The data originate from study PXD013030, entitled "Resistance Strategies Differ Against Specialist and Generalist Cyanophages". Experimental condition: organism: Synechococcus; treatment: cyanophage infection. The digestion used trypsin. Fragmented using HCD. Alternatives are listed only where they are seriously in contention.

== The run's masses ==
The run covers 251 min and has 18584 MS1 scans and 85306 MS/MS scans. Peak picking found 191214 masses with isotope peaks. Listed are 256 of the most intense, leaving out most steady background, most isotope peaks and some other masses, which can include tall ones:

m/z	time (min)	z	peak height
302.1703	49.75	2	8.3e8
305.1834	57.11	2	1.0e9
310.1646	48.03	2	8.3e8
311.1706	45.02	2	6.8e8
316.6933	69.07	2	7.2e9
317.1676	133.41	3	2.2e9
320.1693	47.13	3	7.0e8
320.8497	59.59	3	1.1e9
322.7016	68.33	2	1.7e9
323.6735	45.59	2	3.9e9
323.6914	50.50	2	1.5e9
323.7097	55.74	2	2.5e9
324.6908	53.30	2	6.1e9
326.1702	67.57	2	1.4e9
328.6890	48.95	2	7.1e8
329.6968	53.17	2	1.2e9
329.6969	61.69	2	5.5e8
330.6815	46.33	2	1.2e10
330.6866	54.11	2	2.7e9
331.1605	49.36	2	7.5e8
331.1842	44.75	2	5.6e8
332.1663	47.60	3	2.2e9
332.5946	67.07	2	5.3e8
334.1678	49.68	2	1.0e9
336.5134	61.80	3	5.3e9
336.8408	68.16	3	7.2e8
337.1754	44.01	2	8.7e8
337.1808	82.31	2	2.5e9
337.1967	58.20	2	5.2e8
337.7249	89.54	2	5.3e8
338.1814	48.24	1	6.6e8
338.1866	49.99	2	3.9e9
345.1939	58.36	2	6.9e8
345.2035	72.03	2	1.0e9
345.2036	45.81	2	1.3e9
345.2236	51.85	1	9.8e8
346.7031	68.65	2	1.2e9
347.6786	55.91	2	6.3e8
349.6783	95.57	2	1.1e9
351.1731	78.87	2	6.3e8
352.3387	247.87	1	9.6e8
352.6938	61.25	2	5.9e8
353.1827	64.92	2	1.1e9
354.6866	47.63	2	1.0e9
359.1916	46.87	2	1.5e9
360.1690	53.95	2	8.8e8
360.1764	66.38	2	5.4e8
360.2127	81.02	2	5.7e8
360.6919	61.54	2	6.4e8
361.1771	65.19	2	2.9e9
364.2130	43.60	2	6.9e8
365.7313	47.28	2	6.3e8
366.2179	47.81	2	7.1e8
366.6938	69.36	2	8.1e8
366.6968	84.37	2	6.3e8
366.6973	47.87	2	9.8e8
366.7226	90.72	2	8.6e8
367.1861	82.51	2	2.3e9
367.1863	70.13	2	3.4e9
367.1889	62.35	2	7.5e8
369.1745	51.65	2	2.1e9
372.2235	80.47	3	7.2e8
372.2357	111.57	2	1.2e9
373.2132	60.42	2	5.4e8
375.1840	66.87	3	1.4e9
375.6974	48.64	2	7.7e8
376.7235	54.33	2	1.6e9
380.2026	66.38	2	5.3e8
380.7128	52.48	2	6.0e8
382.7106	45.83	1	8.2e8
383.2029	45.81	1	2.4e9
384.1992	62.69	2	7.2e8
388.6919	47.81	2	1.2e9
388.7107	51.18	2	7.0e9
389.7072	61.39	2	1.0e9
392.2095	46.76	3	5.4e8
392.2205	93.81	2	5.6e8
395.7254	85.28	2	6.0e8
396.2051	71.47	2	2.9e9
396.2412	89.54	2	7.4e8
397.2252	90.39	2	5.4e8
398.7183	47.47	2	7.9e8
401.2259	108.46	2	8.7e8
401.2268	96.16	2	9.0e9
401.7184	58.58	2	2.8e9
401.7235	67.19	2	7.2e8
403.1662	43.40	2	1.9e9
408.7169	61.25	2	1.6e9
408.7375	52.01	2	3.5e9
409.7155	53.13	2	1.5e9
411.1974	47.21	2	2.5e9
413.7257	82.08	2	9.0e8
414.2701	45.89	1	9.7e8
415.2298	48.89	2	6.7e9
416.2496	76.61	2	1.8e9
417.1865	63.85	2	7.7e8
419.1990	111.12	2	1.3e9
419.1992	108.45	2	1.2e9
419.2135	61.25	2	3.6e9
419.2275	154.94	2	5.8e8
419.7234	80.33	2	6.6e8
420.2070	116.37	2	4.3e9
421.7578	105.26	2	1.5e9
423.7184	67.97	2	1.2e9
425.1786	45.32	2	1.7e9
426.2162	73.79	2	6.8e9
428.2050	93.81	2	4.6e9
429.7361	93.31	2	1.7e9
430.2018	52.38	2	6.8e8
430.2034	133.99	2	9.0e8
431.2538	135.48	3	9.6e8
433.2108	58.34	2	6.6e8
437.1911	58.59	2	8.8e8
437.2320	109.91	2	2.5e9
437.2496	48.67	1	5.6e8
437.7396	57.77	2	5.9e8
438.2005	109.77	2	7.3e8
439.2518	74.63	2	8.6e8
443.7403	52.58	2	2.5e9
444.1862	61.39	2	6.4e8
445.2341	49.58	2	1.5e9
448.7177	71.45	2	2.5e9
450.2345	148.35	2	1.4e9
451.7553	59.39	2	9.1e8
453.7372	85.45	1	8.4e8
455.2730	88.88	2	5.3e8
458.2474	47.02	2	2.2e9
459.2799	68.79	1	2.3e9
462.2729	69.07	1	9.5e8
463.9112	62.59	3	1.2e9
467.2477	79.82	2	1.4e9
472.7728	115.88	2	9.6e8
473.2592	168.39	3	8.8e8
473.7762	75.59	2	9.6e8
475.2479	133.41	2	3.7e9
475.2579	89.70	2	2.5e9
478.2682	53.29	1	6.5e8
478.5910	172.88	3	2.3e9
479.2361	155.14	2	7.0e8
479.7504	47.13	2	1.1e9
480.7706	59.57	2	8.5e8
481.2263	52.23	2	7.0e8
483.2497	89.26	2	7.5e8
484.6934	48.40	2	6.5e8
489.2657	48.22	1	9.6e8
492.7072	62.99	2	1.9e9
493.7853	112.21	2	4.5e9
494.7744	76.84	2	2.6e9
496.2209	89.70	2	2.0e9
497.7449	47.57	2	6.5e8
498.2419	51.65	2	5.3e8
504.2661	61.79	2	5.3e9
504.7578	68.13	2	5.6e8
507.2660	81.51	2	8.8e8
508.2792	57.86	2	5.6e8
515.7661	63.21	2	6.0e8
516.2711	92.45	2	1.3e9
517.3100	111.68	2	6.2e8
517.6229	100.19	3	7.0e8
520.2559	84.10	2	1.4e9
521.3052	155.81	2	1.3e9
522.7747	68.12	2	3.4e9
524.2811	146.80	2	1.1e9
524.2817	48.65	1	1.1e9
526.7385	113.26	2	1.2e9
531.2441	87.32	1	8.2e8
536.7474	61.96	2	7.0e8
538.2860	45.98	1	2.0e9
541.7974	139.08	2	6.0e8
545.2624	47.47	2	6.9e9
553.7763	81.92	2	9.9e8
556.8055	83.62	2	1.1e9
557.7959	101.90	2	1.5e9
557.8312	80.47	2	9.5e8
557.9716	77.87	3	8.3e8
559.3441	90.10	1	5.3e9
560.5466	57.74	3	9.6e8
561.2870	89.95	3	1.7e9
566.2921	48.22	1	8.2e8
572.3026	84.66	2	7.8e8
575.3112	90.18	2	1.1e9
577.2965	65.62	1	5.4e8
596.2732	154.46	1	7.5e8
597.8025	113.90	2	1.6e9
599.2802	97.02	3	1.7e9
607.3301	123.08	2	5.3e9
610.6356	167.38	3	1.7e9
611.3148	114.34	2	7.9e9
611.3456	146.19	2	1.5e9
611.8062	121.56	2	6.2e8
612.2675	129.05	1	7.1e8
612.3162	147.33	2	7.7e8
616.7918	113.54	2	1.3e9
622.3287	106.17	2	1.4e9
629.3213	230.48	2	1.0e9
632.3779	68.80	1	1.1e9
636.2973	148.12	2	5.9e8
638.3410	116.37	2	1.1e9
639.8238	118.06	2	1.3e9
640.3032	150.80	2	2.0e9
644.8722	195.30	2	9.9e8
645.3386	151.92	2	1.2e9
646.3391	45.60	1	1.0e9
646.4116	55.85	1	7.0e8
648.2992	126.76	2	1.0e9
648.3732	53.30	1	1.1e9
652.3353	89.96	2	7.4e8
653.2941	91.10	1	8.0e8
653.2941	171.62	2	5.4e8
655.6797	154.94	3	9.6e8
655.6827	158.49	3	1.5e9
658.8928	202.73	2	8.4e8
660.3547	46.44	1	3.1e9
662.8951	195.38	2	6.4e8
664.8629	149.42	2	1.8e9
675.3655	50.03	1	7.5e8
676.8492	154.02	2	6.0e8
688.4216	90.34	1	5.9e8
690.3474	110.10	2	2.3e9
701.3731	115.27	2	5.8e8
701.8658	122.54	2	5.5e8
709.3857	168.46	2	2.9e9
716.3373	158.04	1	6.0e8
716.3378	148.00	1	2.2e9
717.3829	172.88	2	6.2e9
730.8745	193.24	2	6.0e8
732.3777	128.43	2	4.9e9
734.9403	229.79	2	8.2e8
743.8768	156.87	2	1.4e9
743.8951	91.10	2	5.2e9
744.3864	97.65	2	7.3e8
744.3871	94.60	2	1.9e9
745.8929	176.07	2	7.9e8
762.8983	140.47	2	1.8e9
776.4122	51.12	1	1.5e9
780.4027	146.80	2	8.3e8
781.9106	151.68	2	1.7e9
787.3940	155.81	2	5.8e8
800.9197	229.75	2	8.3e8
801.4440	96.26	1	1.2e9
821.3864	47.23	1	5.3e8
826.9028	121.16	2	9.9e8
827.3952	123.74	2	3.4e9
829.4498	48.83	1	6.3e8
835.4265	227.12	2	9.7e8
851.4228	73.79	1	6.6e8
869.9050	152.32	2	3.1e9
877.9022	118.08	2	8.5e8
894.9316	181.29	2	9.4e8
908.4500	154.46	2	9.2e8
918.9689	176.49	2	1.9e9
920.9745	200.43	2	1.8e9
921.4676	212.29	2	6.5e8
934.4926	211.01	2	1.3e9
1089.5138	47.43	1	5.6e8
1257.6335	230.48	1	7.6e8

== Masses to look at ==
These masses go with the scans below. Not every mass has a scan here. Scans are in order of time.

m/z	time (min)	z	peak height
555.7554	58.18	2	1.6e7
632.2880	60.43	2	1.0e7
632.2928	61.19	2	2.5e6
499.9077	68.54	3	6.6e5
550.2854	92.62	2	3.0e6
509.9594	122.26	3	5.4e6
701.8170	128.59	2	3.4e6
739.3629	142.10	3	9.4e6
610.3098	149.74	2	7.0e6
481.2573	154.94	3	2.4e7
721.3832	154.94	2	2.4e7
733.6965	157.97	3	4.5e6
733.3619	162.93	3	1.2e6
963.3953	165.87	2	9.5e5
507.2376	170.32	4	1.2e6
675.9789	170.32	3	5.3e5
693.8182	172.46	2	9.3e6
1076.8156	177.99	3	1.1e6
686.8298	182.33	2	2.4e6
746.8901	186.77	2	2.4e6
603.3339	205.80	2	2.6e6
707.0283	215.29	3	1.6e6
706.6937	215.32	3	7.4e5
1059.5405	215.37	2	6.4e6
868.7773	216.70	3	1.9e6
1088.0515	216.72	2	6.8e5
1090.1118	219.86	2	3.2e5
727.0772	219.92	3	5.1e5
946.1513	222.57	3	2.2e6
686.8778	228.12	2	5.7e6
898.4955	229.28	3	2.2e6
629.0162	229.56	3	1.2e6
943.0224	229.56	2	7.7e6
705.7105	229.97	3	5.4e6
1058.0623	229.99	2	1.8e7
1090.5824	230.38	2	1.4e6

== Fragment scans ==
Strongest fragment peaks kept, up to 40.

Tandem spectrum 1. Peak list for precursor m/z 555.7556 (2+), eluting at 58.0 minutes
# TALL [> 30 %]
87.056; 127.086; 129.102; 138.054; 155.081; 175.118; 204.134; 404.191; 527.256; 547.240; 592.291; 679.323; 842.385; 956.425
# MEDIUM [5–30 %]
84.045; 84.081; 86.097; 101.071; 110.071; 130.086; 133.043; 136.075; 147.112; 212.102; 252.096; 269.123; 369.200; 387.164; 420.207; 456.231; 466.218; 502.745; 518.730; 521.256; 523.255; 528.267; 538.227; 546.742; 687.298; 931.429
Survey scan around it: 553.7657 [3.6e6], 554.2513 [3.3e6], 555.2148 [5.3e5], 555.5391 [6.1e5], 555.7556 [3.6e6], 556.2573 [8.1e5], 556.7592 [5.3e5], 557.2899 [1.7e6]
ID: GPNYSATSEGK
Reliability: confident, 99%
Peaks accounted for: 84.045 is Imm-E-H2O, 84.081 is Imm-K-NH3, 87.056 is Imm-N, 127.086 is a2, 129.102 is y1-H2O, 130.086 is y1-NH3, 136.075 is Imm-Y, 147.112 is y1, 155.081 is b2, 204.134 is y2, 212.102 is int(PN), 252.096 is b3-NH3, 269.123 is b3, 420.207 is y4, 518.730 is y10-NH3(2+), 521.256 is y5, 547.240 is precursor-NH3(2+), 592.291 is y6, 679.323 is y7, 842.385 is y8, 956.425 is y9

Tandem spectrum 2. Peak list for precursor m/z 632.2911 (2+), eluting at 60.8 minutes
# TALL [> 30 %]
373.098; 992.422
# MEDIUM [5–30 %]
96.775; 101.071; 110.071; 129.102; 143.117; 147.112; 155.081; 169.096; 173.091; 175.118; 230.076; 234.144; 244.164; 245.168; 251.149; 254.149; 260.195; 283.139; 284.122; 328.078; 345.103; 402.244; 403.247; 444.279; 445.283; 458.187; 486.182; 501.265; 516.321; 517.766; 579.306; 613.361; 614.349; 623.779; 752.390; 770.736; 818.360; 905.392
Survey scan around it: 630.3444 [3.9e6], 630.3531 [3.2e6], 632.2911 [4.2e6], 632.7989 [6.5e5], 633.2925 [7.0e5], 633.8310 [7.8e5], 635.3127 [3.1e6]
ID: ATVSSGGDEEVGR
Reliability: fairly confident, 90%
Peaks accounted for: 155.081 is b2-H2O, 173.091 is b2, 175.118 is y1, 230.076 is int(GGD), 244.164 is a3, 254.149 is b3-H2O, 623.779 is precursor-NH3(2+), 818.360 is y8, 905.392 is y9, 992.422 is y10

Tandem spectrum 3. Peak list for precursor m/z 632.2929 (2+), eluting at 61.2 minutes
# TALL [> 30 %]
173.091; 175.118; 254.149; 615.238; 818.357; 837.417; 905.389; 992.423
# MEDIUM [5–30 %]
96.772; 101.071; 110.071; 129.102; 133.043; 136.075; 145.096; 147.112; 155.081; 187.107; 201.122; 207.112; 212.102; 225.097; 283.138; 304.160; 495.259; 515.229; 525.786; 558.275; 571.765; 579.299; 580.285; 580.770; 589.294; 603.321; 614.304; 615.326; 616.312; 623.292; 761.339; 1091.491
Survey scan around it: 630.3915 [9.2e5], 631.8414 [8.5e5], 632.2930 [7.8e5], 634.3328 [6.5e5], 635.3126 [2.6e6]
Same precursor as scan 2 and at about the same time. The peaks in common include that scan's b2, y1, y8, y9 and y10.
ID: ATVSSGGDEEVGR
Reliability: confident, 99%
Peaks accounted for: 145.096 is a2, 155.081 is b2-H2O, 173.091 is b2, 175.118 is y1, 187.107 is int(VS), 201.122 is int(TV), 254.149 is b3-H2O, 589.294 is y5, 623.292 is precursor-H2O(2+), 761.339 is y7, 818.357 is y8, 905.389 is y9, 992.423 is y10, 1091.491 is y11

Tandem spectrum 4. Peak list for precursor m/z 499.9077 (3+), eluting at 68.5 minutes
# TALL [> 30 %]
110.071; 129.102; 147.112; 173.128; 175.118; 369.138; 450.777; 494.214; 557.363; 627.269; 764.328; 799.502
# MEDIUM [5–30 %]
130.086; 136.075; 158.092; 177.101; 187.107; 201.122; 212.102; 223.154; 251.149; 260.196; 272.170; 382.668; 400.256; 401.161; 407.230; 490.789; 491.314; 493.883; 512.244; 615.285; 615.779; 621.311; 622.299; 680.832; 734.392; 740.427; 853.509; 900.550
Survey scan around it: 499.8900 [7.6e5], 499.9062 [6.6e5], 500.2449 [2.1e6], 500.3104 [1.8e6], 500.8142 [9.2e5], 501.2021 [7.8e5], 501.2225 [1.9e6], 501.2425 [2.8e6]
ID: HLQQNIHDYSSR
Reliability: confident, 99%
Peaks accounted for: 110.071 is Imm-H, 136.075 is Imm-Y, 158.092 is y1-NH3, 175.118 is y1, 223.154 is a2, 251.149 is b2, 382.668 is y6(2+), 512.244 is y4, 615.285 is y10-H2O(2+), 615.779 is y10-NH3(2+), 621.311 is b5, 627.269 is y5, 680.832 is y11(2+), 734.392 is b6, 764.328 is y6

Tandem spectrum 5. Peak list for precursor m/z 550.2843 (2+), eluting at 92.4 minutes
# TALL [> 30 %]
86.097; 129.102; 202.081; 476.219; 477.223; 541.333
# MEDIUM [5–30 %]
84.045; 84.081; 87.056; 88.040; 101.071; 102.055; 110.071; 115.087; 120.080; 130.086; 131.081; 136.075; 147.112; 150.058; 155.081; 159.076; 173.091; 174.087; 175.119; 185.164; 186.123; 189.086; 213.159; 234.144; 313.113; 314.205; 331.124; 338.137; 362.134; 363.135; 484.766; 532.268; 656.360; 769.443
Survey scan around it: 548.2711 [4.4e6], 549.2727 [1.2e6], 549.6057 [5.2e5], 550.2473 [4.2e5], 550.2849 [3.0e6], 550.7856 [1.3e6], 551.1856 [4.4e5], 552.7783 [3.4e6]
ID: NSEIDPPLSK
Reliability: confident, 99%
Peaks accounted for: 84.045 is Imm-E-H2O, 84.081 is Imm-K-NH3, 86.097 is Imm-L/I, 87.056 is a1, 88.040 is Imm-D, 102.055 is Imm-E, 129.102 is y1-H2O, 130.086 is y1-NH3, 147.112 is y1, 174.087 is a2, 202.081 is b2, 234.144 is y2, 313.113 is b3-H2O, 331.124 is b3, 541.333 is y5, 656.360 is y6, 769.443 is y7

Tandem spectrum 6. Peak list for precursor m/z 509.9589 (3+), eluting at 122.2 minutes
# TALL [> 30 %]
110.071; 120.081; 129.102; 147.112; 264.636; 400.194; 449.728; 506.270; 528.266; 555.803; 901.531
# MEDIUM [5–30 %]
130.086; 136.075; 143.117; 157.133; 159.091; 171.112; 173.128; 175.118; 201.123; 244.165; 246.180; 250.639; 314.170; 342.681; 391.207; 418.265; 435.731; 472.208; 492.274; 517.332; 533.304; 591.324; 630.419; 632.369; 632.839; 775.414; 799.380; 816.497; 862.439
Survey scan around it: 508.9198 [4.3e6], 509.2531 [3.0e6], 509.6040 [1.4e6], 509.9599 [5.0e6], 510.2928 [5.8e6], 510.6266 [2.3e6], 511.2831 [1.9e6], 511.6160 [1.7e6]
ID: RYAHVGDVIVATVK
Reliability: confident, 99%
Peaks accounted for: 110.071 is Imm-H, 129.102 is y1-H2O, 130.086 is y1-NH3, 136.075 is Imm-Y, 143.117 is int(VA-CO), 147.112 is y1, 171.112 is int(VA), 201.123 is y4-NH3(2+), 246.180 is y2, 264.636 is b4(2+), 314.170 is b5(2+), 342.681 is b6(2+), 391.207 is b3, 400.194 is b7(2+), 418.265 is y4, 449.728 is b8(2+), 506.270 is b9(2+), 517.332 is y5, 528.266 is b4, 555.803 is b10(2+), 591.324 is b11(2+), 630.419 is y6, 632.839 is b12-H2O(2+), 799.380 is b7, 901.531 is y9

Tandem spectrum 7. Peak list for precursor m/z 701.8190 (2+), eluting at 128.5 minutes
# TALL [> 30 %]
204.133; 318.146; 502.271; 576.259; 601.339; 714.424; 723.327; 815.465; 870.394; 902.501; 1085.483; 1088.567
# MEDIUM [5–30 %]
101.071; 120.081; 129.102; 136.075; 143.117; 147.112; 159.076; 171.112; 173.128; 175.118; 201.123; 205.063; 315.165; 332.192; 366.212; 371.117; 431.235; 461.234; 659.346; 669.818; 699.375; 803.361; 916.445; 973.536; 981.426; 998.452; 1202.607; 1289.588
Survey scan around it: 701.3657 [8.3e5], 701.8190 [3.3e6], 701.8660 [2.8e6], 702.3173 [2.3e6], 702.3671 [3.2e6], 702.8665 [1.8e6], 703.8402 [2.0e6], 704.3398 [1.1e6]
ID: LGM[Oxidation]SQFFDEQGK
Reliability: confident, 99%
Peaks accounted for: 101.071 is Imm-Q, 120.081 is Imm-F, 129.102 is y1-H2O, 143.117 is a2, 147.112 is y1, 171.112 is b2, 204.133 is y2, 205.063 is int(GM[Oxidation]), 315.165 is y3-NH3, 318.146 is b3, 332.192 is y3, 461.234 is y4, 576.259 is y5, 669.818 is precursor-CH4SO(2+), 723.327 is y6, 870.394 is y7, 981.426 is y8-NH3, 998.452 is y8, 1085.483 is y9

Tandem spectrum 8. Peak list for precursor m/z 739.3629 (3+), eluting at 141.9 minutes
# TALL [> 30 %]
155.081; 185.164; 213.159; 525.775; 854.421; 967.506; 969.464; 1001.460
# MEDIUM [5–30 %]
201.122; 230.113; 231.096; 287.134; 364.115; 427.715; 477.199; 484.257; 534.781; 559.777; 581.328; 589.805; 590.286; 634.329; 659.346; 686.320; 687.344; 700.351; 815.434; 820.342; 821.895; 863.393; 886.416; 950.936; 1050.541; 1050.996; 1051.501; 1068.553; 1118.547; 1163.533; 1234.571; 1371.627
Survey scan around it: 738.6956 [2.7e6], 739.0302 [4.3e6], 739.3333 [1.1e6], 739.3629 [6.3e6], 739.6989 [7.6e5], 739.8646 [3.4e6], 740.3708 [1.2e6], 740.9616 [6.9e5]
ID: IVTEEASLHASNVM[Oxidation]FYSTAK isolated at M+2
Reliability: fairly confident, 90%
Peaks accounted for: 185.164 is a2, 201.122 is y2-NH3, 213.159 is b2, 686.320 is y12(2+), 821.895 is y15(2+), 854.421 is y16-CH4SO(2+), 863.393 is y7, 886.416 is y16(2+), 950.936 is y17(2+), 969.464 is y18-CH4SO(2+), 1001.460 is y18(2+), 1050.996 is y19(2+), 1051.501 is y19(2+) M+1, 1163.533 is y10, 1234.571 is y11, 1371.627 is y12

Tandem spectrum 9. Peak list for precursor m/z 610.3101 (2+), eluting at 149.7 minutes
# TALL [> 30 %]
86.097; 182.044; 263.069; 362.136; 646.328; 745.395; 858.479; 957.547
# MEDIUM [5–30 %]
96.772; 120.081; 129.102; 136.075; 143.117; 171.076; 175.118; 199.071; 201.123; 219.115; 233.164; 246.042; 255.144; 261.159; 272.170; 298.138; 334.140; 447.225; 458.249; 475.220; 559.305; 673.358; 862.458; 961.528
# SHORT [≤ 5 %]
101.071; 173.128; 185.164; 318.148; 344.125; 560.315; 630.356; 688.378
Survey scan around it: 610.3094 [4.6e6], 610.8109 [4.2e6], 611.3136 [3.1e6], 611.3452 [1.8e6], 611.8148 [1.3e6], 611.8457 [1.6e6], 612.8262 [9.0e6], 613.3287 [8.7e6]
ID: SIC[Carbamidomethyl]LVEDQVR isolated at M+1
Reliability: confident, 98%
Peaks accounted for: 86.097 is Imm-L/I, 101.071 is Imm-Q, 173.128 is a2, 175.118 is y1, 201.123 is b2, 646.328 is y5, 745.395 is y6, 858.479 is y7

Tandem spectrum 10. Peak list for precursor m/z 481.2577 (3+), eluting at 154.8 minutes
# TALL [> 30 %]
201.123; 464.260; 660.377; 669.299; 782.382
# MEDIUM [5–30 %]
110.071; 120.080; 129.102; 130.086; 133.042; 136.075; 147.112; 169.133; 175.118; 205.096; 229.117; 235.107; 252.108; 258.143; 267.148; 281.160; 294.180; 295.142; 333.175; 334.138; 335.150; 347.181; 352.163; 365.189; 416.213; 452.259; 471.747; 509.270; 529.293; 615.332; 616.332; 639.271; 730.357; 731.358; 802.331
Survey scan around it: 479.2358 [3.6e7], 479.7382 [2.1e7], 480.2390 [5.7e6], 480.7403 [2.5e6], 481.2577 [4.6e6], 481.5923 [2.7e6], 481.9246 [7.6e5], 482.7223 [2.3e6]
ID: HNLVPVLC[Carbamidomethyl]GSAFK
Reliability: confident, 99%
Peaks accounted for: 110.071 is Imm-H, 120.080 is Imm-F, 129.102 is y1-H2O, 130.086 is y1-NH3, 133.042 is Imm-C(cam), 147.112 is y1, 252.108 is b2, 281.160 is b5(2+), 294.180 is y2, 335.150 is y6(2+), 347.181 is b3-H2O, 365.189 is b3, 464.260 is b4, 509.270 is y5, 660.377 is b6, 669.299 is y6, 782.382 is y7

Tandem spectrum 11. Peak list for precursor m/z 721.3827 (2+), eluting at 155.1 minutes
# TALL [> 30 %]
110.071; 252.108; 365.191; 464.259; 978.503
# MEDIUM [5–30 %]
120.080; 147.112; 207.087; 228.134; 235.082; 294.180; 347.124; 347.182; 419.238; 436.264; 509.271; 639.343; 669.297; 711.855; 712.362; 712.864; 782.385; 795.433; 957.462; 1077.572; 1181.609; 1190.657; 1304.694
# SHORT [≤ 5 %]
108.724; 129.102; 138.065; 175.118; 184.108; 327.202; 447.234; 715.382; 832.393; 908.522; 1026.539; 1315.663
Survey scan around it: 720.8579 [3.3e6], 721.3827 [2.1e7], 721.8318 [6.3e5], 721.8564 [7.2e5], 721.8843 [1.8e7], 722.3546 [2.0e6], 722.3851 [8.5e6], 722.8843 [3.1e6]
Same neutral mass as scan 10, in a different charge state and at about the same time. Recurring here: that scan's b2, b3, b4, y1, y2, y5, y6 and y7.
ID: HNLVPVLC[Carbamidomethyl]GSAFK
Reliability: confident, 99%
Peaks accounted for: 110.071 is Imm-H, 120.080 is Imm-F, 129.102 is y1-H2O, 147.112 is y1, 228.134 is int(NL), 235.082 is b2-NH3, 252.108 is b2, 294.180 is y2, 327.202 is int(NLV), 347.182 is b3-H2O, 365.191 is b3, 436.264 is a4, 447.234 is b4-NH3, 464.259 is b4, 509.271 is y5, 669.297 is y6, 712.864 is precursor-NH3(2+), 782.385 is y7, 978.503 is y9, 1190.657 is y11, 1304.694 is y12

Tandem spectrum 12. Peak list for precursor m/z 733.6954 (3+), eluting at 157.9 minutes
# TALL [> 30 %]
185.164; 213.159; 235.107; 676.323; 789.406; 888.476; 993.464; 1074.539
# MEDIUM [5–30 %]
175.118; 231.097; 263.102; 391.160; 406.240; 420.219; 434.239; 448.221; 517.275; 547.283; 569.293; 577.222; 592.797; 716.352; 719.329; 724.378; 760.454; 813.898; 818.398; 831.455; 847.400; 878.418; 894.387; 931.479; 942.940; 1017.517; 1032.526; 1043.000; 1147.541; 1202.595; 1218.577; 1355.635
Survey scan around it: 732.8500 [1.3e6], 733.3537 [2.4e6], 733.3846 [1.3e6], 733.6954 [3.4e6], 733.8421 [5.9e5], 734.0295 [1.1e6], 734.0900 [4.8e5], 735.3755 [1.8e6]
ID: IVTEEASLHASNVMFYSTAK isolated at M+1
Reliability: confident, 99%
Peaks accounted for: 185.164 is a2, 213.159 is b2, 569.293 is y5, 716.352 is y6, 813.898 is y15(2+), 847.400 is y7, 878.418 is y16(2+), 942.940 is y17(2+), 993.464 is y18(2+), 1043.000 is y19(2+), 1147.541 is y10, 1218.577 is y11, 1355.635 is y12

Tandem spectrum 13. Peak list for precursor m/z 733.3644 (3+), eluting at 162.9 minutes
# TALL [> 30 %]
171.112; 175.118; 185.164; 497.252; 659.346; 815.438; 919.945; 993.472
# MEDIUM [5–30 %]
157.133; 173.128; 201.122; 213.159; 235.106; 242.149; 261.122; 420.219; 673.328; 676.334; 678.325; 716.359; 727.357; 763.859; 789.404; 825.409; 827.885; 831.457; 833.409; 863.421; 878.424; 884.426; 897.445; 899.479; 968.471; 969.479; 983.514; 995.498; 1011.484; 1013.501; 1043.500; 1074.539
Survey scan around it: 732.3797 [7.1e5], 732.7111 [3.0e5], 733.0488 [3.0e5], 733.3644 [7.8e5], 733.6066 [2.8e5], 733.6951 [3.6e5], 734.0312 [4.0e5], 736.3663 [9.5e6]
ID: IVTEEASLHASNVMFYSTAK
Reliability: fairly confident, 90%
Peaks accounted for: 185.164 is a2, 201.122 is y2-NH3, 213.159 is b2, 676.334 is b13(2+), 678.325 is y12(2+), 716.359 is y6, 727.357 is precursor-H2O(3+), 878.424 is y16(2+), 993.472 is y18(2+), 1043.500 is y9-NH3

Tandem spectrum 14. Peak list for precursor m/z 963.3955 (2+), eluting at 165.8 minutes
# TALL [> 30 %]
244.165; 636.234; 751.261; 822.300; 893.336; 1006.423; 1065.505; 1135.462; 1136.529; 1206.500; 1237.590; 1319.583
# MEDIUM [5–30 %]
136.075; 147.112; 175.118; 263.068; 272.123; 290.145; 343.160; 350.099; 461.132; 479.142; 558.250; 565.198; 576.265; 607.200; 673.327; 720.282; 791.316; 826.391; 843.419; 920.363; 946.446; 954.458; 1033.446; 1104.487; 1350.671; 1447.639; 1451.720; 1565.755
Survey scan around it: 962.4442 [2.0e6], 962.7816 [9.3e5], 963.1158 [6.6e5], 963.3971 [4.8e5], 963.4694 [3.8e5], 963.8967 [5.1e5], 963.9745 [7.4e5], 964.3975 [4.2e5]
ID: M[Oxidation]DSQ[Deamidated]QLADLAAEAC[Carbamidomethyl]DDR
Reliability: confident, 99%
Peaks accounted for: 175.118 is y1, 263.068 is b2, 272.123 is int(AAE), 290.145 is y2, 343.160 is int(AAEA), 350.099 is b3, 461.132 is b4-H2O, 479.142 is b4, 565.198 is y4, 607.200 is b5, 636.234 is y5, 720.282 is b6, 791.316 is b7, 1135.462 is y10, 1206.500 is y11, 1319.583 is y12, 1447.639 is y13

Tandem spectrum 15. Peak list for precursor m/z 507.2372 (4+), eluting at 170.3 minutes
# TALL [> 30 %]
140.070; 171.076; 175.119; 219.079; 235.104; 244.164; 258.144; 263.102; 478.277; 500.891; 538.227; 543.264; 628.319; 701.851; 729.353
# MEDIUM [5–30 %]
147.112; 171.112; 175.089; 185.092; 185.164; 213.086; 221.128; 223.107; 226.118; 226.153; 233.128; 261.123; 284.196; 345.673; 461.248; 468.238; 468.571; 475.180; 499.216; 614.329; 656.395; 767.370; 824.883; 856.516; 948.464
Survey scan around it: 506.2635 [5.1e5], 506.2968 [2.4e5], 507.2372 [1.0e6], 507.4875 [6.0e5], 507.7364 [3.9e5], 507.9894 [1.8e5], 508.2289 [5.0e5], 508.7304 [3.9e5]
ID: ETFDMFGIHFEGHPHPK
Reliability: confident, 99%
Peaks accounted for: 147.112 is y1, 213.086 is b2-H2O, 226.153 is y2-H2O, 244.164 is y2, 461.248 is y4-NH3, 468.238 is y12(3+), 468.571 is y12(3+) M+1, 475.180 is b4-H2O, 478.277 is y4, 543.264 is y9(2+), 628.319 is y11(2+), 701.851 is y12(2+), 767.370 is y13(2+), 824.883 is y14(2+), 948.464 is y8

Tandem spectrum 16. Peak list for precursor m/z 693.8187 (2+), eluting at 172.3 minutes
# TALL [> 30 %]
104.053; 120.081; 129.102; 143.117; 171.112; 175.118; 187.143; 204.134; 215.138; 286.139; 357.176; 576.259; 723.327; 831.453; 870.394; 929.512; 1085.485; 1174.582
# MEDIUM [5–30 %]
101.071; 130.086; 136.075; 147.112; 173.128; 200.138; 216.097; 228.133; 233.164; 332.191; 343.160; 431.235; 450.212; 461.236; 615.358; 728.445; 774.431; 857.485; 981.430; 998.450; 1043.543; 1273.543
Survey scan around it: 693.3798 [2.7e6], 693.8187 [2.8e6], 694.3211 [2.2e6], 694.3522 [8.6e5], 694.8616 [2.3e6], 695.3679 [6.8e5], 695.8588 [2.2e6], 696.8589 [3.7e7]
Relative to scan 7, this peptide measures about 16.00 Da lighter. Shared peaks include scan 7's y2, y3, y4, y5, y6, y7, y8 and y9.
ID: LGMSQFFDEQGK
Reliability: confident, 99%
Peaks accounted for: 101.071 is Imm-Q, 104.053 is Imm-M, 120.081 is Imm-F, 129.102 is y1-H2O, 130.086 is y1-NH3, 143.117 is a2, 147.112 is y1, 171.112 is b2, 204.134 is y2, 216.097 is int(SQ), 332.191 is y3, 461.236 is y4, 576.259 is y5, 723.327 is y6, 870.394 is y7, 981.430 is y8-NH3, 998.450 is y8, 1085.485 is y9, 1273.543 is y11

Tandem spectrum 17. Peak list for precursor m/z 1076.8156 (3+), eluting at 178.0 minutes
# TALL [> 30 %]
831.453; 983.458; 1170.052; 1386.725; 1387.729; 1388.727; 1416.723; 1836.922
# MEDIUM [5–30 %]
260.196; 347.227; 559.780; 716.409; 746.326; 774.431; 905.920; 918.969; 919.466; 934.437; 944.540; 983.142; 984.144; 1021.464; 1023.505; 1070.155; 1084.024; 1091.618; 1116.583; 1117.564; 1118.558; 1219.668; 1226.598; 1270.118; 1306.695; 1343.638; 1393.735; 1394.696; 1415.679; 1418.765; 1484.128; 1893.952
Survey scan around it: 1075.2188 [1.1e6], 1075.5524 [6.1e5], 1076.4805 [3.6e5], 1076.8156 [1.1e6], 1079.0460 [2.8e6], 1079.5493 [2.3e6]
ID: YDC[Carbamidomethyl]TFSLGDSLRPGC[Carbamidomethyl]QHDASDAAQLAELK isolated at M+3
Reliability: fairly confident, 90%
Peaks accounted for: 260.196 is y2, 905.920 is y17(2+), 1021.464 is y28(3+), 1070.155 is precursor-NH3(3+), 1084.024 is y20(2+), 1116.583 is y11, 1170.052 is y22(2+), 1226.598 is y23(2+), 1270.118 is y24(2+), 1343.638 is y25(2+)

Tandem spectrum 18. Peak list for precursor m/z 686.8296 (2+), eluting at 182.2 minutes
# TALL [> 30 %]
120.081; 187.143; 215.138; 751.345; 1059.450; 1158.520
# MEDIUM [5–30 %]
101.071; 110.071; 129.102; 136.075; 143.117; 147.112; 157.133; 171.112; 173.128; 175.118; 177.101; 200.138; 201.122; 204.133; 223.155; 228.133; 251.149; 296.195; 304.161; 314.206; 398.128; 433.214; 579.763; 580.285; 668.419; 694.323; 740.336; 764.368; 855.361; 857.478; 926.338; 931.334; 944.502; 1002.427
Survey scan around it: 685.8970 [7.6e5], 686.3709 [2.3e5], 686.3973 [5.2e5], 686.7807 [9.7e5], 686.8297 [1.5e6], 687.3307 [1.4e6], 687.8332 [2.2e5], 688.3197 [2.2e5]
ID: not identified

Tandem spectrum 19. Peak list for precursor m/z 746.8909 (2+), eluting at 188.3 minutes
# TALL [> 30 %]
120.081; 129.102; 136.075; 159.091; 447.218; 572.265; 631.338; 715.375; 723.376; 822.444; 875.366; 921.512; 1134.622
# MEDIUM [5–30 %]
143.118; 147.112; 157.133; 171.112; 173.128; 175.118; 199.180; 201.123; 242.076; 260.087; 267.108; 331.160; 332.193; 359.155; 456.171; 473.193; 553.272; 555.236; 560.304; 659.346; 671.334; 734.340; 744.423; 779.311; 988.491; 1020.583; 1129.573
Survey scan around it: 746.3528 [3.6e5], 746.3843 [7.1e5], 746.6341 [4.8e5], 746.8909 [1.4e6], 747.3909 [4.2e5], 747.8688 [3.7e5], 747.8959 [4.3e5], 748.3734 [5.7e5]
ID: DSGVNVVVGLYAGSR
Reliability: confident, 99%
Peaks accounted for: 136.075 is Imm-Y, 143.118 is int(GL-CO), 171.112 is int(GL), 175.118 is y1, 242.076 is b3-H2O, 260.087 is b3, 331.160 is a4, 359.155 is b4, 456.171 is b5-NH3, 473.193 is b5, 553.272 is y5, 555.236 is b6-NH3, 572.265 is b6, 671.334 is b7, 723.376 is y7, 822.444 is y8, 921.512 is y9, 1020.583 is y10, 1134.622 is y11

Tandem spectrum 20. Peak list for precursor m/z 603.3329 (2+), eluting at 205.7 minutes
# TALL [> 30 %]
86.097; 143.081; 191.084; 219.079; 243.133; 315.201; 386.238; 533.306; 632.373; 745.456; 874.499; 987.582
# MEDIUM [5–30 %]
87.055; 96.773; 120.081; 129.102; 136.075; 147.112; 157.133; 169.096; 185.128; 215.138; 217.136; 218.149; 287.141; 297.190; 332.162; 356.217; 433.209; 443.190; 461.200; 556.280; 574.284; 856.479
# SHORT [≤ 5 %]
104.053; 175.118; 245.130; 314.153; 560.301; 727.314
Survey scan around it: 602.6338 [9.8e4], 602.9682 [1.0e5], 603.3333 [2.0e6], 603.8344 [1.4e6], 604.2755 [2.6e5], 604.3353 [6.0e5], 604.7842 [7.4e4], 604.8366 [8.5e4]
ID: SMLELVFAPAK
Reliability: confident, 99%
Peaks accounted for: 86.097 is Imm-L/I, 104.053 is Imm-M, 120.081 is Imm-F, 129.102 is y1-H2O, 147.112 is y1, 169.096 is int(AP), 191.084 is a2, 215.138 is int(LE-CO), 217.136 is int(ML-CO), 218.149 is y2, 219.079 is b2, 243.133 is int(LE), 245.130 is int(ML), 297.190 is y3-H2O, 314.153 is b3-H2O, 315.201 is y3, 332.162 is b3, 356.217 is int(LEL), 386.238 is y4, 433.209 is a4, 443.190 is b4-H2O, 461.200 is b4, 533.306 is y5, 556.280 is b5-H2O, 574.284 is b5, 632.373 is y6, 745.456 is y7, 874.499 is y8, 987.582 is y9

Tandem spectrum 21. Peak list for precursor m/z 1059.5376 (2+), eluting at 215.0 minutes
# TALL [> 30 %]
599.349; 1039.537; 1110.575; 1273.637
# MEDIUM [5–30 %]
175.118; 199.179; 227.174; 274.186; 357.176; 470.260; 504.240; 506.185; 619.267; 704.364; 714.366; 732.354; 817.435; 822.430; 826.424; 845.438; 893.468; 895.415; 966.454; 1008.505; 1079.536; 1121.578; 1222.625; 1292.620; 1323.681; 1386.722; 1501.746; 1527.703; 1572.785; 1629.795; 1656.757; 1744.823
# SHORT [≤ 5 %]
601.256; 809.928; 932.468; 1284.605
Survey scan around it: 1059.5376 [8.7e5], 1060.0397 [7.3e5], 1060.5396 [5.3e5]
ID: ILFDGADLYAPEVDPVEVR
Reliability: confident, 99%
Peaks accounted for: 175.118 is y1, 199.179 is a2, 227.174 is b2, 274.186 is y2, 357.176 is int(GADL), 599.349 is y5, 732.354 is b7, 845.438 is b8, 1008.505 is b9, 1039.537 is y9, 1079.536 is b10, 1110.575 is y10, 1273.637 is y11, 1386.722 is y12, 1501.746 is y13, 1572.785 is y14, 1629.795 is y15, 1744.823 is y16

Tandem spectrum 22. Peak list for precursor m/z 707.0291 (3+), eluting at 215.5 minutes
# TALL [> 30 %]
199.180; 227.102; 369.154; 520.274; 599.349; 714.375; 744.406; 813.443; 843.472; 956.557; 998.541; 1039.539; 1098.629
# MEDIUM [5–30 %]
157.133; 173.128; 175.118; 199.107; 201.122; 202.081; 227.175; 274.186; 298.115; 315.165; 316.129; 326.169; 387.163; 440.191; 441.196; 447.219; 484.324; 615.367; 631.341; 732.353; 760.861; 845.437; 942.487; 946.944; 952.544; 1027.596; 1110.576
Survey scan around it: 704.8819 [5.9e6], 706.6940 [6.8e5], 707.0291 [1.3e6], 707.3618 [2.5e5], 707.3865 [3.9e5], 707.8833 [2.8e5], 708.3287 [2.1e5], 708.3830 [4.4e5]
ID: ILFDGADLYAPEVDPVEVR isolated at M+1
Reliability: confident, 99%
Peaks accounted for: 175.118 is y1, 199.107 is int(PE-CO), 199.180 is a2, 227.102 is int(PE), 227.175 is b2, 274.186 is y2, 326.169 is int(PEV), 441.196 is int(PEVD), 520.274 is y9(2+), 599.349 is y5, 714.375 is y6, 732.353 is b7, 813.443 is y7, 845.437 is b8, 942.487 is y8, 1039.539 is y9, 1110.576 is y10

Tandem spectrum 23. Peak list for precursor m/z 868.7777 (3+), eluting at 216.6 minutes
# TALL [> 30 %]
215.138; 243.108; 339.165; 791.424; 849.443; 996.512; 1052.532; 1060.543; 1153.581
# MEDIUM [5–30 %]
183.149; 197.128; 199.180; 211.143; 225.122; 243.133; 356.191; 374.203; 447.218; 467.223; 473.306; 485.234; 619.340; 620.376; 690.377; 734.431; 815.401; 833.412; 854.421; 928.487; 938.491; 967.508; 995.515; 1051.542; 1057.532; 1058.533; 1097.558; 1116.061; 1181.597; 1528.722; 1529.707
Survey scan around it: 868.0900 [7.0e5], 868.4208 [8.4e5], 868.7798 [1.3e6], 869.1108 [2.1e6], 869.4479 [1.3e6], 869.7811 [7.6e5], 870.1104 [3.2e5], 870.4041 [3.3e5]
ID: ELNQPIIMHDFITGGFTANTGLSK
Reliability: fairly confident, 90%
Peaks accounted for: 183.149 is int(PI-CO), 211.143 is int(PI), 215.138 is a2, 225.122 is b2-H2O, 243.108 is int(NQ), 243.133 is b2, 339.165 is b3-H2O, 356.191 is int(LNQ), 467.223 is b4-H2O, 485.234 is b4, 619.340 is y6, 690.377 is y7, 791.424 is y8, 833.412 is y16(2+), 938.491 is y9, 995.515 is y10, 1051.542 is y20-H2O(2+), 1052.532 is y11, 1058.533 is b9-H2O, 1060.543 is y20(2+), 1116.061 is y21-NH3(2+), 1153.581 is y12, 1181.597 is y22(2+)

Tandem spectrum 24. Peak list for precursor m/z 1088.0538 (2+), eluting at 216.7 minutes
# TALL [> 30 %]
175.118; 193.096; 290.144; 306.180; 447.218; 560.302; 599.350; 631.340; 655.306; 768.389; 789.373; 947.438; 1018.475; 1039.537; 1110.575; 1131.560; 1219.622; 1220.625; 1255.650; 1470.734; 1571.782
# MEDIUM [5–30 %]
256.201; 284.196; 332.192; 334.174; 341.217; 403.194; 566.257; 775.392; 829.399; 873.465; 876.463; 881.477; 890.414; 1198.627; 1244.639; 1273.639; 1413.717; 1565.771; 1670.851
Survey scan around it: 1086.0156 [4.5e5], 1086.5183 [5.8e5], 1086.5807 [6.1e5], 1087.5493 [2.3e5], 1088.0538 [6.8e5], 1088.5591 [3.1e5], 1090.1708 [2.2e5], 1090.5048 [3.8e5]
ID: [Carbamidomethyl]-ILFDGADLYAPEVDPVEVR
Reliability: doubtful, 35%
Peaks accounted for: 175.118 is y1, 256.201 is a2, 284.196 is b2, 599.350 is y5, 789.373 is b7, 1039.537 is y9, 1110.575 is y10, 1273.639 is y11

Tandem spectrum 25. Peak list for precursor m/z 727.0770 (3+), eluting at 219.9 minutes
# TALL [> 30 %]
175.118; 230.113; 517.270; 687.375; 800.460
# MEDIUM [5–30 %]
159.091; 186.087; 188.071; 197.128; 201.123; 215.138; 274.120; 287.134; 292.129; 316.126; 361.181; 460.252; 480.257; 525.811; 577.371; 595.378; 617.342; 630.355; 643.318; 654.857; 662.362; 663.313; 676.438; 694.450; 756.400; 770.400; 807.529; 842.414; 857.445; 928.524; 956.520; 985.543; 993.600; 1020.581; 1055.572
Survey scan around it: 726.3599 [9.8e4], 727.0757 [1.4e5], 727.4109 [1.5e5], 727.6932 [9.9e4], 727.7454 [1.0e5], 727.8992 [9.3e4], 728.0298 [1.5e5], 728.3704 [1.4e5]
ID: VPIIATVIGEGGSGGALGIGVADR
Reliability: fairly confident, 90%
Peaks accounted for: 175.118 is y1, 186.087 is int(GGA), 197.128 is b2, 201.123 is int(TV), 361.181 is y3, 460.252 is y4, 517.270 is y5, 577.371 is b6-H2O, 595.378 is b6, 630.355 is y6, 676.438 is b7-H2O, 687.375 is y7, 694.450 is b7, 800.460 is y8, 807.529 is b8, 928.524 is y10, 985.543 is y11, 993.600 is b10

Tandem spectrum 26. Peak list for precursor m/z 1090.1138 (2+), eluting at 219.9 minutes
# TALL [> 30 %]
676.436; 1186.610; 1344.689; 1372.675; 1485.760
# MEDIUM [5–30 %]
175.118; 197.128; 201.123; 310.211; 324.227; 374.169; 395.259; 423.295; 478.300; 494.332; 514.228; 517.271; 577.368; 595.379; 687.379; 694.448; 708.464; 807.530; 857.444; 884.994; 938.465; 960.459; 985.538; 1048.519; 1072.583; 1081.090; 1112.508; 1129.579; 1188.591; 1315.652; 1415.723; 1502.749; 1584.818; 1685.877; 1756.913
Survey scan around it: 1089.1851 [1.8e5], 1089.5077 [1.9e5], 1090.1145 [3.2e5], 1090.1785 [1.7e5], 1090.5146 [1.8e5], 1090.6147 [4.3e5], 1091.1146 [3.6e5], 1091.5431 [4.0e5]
The same neutral mass as scan 25, in a different charge state and at about the same time. Shared peaks include that scan's b2, b6, b7, b8, y1, y5, y7 and y11.
ID: VPIIATVIGEGGSGGALGIGVADR
Reliability: fairly confident, 90%
Peaks accounted for: 175.118 is y1, 197.128 is b2, 201.123 is int(TV), 310.211 is b3, 324.227 is int(PII), 423.295 is b4, 494.332 is b5, 517.271 is y5, 577.368 is b6-H2O, 595.379 is b6, 676.436 is b7-H2O, 687.379 is y7, 694.448 is b7, 807.530 is b8, 985.538 is y11, 1081.090 is precursor-H2O(2+), 1186.610 is y14, 1315.652 is y15, 1372.675 is y16, 1485.760 is y17, 1584.818 is y18, 1685.877 is y19, 1756.913 is y20

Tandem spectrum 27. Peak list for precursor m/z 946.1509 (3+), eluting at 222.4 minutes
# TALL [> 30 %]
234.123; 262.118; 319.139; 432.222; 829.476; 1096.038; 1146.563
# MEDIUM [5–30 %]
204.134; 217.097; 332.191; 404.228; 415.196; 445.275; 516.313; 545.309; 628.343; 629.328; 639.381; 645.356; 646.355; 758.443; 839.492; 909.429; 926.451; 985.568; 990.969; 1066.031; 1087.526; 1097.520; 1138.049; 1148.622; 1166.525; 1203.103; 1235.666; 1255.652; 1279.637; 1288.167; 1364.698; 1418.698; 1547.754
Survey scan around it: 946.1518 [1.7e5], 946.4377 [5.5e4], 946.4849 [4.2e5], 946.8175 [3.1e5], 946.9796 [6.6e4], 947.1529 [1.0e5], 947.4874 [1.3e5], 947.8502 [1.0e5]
ID: NFGLLTPIEQHHAETYGVALQ[Deamidated]ALQGK
Reliability: fairly confident, 90%
Peaks accounted for: 204.134 is y2, 234.123 is a2, 262.118 is b2, 319.139 is b3, 332.191 is y3, 404.228 is a4, 415.196 is b4-NH3, 432.222 is b4, 445.275 is y4, 516.313 is y5, 545.309 is b5, 628.343 is b6-H2O, 629.328 is b6-NH3, 645.356 is y6, 646.355 is b6, 758.443 is y7, 829.476 is y8, 926.451 is b16(2+), 985.568 is y10, 1148.622 is y11, 1288.167 is y24(2+)

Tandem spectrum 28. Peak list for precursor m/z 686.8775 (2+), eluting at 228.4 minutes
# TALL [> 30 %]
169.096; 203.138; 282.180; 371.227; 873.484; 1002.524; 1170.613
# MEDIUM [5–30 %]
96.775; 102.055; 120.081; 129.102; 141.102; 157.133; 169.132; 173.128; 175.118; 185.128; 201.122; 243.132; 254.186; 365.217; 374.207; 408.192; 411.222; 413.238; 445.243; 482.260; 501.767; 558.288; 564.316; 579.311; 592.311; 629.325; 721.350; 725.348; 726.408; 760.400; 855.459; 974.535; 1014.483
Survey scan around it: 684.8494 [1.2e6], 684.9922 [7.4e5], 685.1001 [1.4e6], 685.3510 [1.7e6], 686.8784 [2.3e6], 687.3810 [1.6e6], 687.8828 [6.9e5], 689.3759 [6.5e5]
ID: FPLYAPALEPALA
Reliability: fairly confident, 90%
Peaks accounted for: 102.055 is Imm-E, 120.081 is Imm-F, 141.102 is int(AP-CO), 169.096 is int(AP), 185.128 is y2-H2O, 203.138 is y2, 243.132 is int(LE), 282.180 is int(PAL), 371.227 is y4, 374.207 is int(PLY), 411.222 is int(PALE), 445.243 is int(PLYA), 482.260 is y5-H2O, 564.316 is a5, 579.311 is int(PALEPA), 592.311 is b5, 760.400 is b7, 873.484 is b8, 974.535 is a9, 1002.524 is b9, 1170.613 is b11

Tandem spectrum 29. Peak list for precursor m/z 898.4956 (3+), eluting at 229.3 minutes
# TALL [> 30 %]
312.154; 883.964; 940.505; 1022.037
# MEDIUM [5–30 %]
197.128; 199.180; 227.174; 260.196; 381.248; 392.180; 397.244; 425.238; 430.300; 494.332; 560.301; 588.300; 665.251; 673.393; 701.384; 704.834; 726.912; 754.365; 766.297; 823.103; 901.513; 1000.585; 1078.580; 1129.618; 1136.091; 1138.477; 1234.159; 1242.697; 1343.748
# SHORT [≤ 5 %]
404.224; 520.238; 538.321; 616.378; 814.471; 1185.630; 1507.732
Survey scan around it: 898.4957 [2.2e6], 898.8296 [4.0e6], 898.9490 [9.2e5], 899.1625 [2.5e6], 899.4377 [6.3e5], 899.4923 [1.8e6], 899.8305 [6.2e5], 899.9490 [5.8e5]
ID: LIPVDLYLPGC[Carbamidomethyl]PPRPEAIFDAVIK
Reliability: fairly confident, 90%
Peaks accounted for: 197.128 is int(PV), 199.180 is a2, 227.174 is b2, 260.196 is y2, 312.154 is int(PVD), 392.180 is int(DLY), 425.238 is int(IPVD), 430.300 is y4, 538.321 is b5, 588.300 is int(PVDLY), 701.384 is int(PVDLYL), 726.912 is y13(2+), 814.471 is b7, 823.103 is y22(3+), 883.964 is y16(2+), 940.505 is y17(2+), 1022.037 is y18(2+), 1078.580 is y19(2+), 1136.091 is y20(2+), 1185.630 is y21(2+), 1234.159 is y22(2+)

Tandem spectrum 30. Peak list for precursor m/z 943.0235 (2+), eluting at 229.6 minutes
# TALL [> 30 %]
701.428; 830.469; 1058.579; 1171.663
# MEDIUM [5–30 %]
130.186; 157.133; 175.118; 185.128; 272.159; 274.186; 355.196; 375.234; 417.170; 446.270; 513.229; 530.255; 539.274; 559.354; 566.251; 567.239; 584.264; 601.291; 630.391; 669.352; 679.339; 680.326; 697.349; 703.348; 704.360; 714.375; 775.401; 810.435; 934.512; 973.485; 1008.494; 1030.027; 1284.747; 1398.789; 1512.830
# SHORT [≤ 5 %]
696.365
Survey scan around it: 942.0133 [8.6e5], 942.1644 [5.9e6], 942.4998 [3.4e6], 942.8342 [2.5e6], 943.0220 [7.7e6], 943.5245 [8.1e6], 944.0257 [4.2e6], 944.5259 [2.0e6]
ID: ALSTNNLLDLEAALATVR
Reliability: confident, 99%
Peaks accounted for: 157.133 is a2, 175.118 is y1, 185.128 is b2, 272.159 is b3, 274.186 is y2, 355.196 is b4-H2O, 375.234 is y3, 417.170 is int(STNN), 446.270 is y4, 559.354 is y5, 584.264 is b6-NH3, 601.291 is b6, 630.391 is y6, 696.365 is b7-H2O, 697.349 is b7-NH3, 701.428 is y7, 714.375 is b7, 810.435 is b8-NH3, 830.469 is y8, 934.512 is precursor-NH3(2+), 1058.579 is y10, 1171.663 is y11, 1284.747 is y12, 1398.789 is y13, 1512.830 is y14

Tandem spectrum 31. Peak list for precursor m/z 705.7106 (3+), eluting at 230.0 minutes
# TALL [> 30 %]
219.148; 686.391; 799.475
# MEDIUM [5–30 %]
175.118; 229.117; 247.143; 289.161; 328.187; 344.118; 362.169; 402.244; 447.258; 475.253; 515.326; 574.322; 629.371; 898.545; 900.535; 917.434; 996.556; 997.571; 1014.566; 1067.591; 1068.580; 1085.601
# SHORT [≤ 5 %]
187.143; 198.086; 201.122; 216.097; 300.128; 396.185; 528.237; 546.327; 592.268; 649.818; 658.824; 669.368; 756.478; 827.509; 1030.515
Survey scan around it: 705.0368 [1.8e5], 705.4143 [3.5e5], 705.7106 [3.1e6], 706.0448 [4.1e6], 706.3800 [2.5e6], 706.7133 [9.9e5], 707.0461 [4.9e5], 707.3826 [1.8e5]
ID: FVDLVNNDLANTIGNLLNR
Reliability: confident, 99%
Peaks accounted for: 175.118 is y1, 198.086 is int(NT-H2O), 201.122 is int(DL-CO), 216.097 is int(NT), 219.148 is a2, 229.117 is int(DL), 247.143 is b2, 289.161 is y2, 328.187 is int(VDL), 344.118 is int(NND), 362.169 is b3, 402.244 is y3, 447.258 is a4, 475.253 is b4, 515.326 is y4, 546.327 is a5, 574.322 is b5, 629.371 is y5, 669.368 is y6-NH3, 686.391 is y6, 799.475 is y7, 917.434 is b8, 996.556 is y9-H2O, 1014.566 is y9, 1030.515 is b9, 1067.591 is y10-H2O, 1068.580 is y10-NH3, 1085.601 is y10

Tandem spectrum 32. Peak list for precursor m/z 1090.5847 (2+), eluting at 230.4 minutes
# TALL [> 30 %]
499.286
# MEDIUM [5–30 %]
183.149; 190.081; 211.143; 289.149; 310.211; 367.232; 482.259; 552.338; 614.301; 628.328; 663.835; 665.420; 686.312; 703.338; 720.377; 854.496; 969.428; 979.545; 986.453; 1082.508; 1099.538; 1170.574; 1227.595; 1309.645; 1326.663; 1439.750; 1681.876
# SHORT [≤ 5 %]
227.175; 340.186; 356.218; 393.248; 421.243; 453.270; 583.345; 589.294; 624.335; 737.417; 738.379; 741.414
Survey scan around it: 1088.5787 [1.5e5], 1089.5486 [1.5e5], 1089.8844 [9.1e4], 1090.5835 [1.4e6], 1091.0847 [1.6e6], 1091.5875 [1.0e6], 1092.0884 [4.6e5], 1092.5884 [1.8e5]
ID: QLFAENPDAIAGVILEPIVGN
Reliability: confident, 99%
Peaks accounted for: 183.149 is int(PI-CO), 190.081 is y2, 211.143 is int(PI), 227.175 is int(IL), 289.149 is y3, 310.211 is int(PIV), 340.186 is int(LEP), 356.218 is int(ILE), 367.232 is int(PIVG), 453.270 is int(ILEP), 482.259 is y5-NH3, 499.286 is y5, 589.294 is b5, 628.328 is y6, 686.312 is b6-NH3, 703.338 is b6, 741.414 is y7, 854.496 is y8, 969.428 is b9-NH3, 986.453 is b9, 1082.508 is b10-NH3, 1099.538 is b10, 1170.574 is b11, 1227.595 is b12, 1309.645 is b13-NH3, 1326.663 is b13, 1439.750 is b14, 1681.876 is b16

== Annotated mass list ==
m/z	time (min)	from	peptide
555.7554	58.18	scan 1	GPNYSATSEGK
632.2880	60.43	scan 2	ATVSSGGDEEVGR
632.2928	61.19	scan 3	ATVSSGGDEEVGR
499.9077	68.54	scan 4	HLQQNIHDYSSR
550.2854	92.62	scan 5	NSEIDPPLSK
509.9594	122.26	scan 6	RYAHVGDVIVATVK
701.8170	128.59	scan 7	LGM[Oxidation]SQFFDEQGK
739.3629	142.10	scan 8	IVTEEASLHASNVM[Oxidation]FYSTAK isolated at M+2
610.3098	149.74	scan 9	SIC[Carbamidomethyl]LVEDQVR isolated at M+1
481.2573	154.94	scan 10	HNLVPVLC[Carbamidomethyl]GSAFK
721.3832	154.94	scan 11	HNLVPVLC[Carbamidomethyl]GSAFK
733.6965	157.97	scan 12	IVTEEASLHASNVMFYSTAK isolated at M+1
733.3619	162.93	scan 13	IVTEEASLHASNVMFYSTAK
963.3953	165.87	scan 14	M[Oxidation]DSQ[Deamidated]QLADLAAEAC[Carbamidomethyl]DDR
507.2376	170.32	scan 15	ETFDMFGIHFEGHPHPK
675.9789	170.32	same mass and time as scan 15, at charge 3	ETFDMFGIHFEGHPHPK
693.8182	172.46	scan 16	LGMSQFFDEQGK
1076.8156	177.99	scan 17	YDC[Carbamidomethyl]TFSLGDSLRPGC[Carbamidomethyl]QHDASDAAQLAELK isolated at M+3
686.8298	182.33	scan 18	unknown
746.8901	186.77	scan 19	DSGVNVVVGLYAGSR
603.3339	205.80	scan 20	SMLELVFAPAK
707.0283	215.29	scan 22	ILFDGADLYAPEVDPVEVR isolated at M+1
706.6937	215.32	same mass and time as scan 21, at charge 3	ILFDGADLYAPEVDPVEVR
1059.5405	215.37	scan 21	ILFDGADLYAPEVDPVEVR
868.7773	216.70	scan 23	ELNQPIIMHDFITGGFTANTGLSK
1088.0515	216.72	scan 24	[Carbamidomethyl]-ILFDGADLYAPEVDPVEVR (only a guess)
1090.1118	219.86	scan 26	VPIIATVIGEGGSGGALGIGVADR
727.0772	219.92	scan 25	VPIIATVIGEGGSGGALGIGVADR
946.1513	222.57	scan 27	NFGLLTPIEQHHAETYGVALQ[Deamidated]ALQGK
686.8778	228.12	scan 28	FPLYAPALEPALA
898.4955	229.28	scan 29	LIPVDLYLPGC[Carbamidomethyl]PPRPEAIFDAVIK
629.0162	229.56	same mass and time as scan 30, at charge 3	ALSTNNLLDLEAALATVR
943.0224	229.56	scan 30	ALSTNNLLDLEAALATVR
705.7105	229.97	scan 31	FVDLVNNDLANTIGNLLNR
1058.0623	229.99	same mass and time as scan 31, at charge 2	FVDLVNNDLANTIGNLLNR
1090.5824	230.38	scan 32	QLFAENPDAIAGVILEPIVGN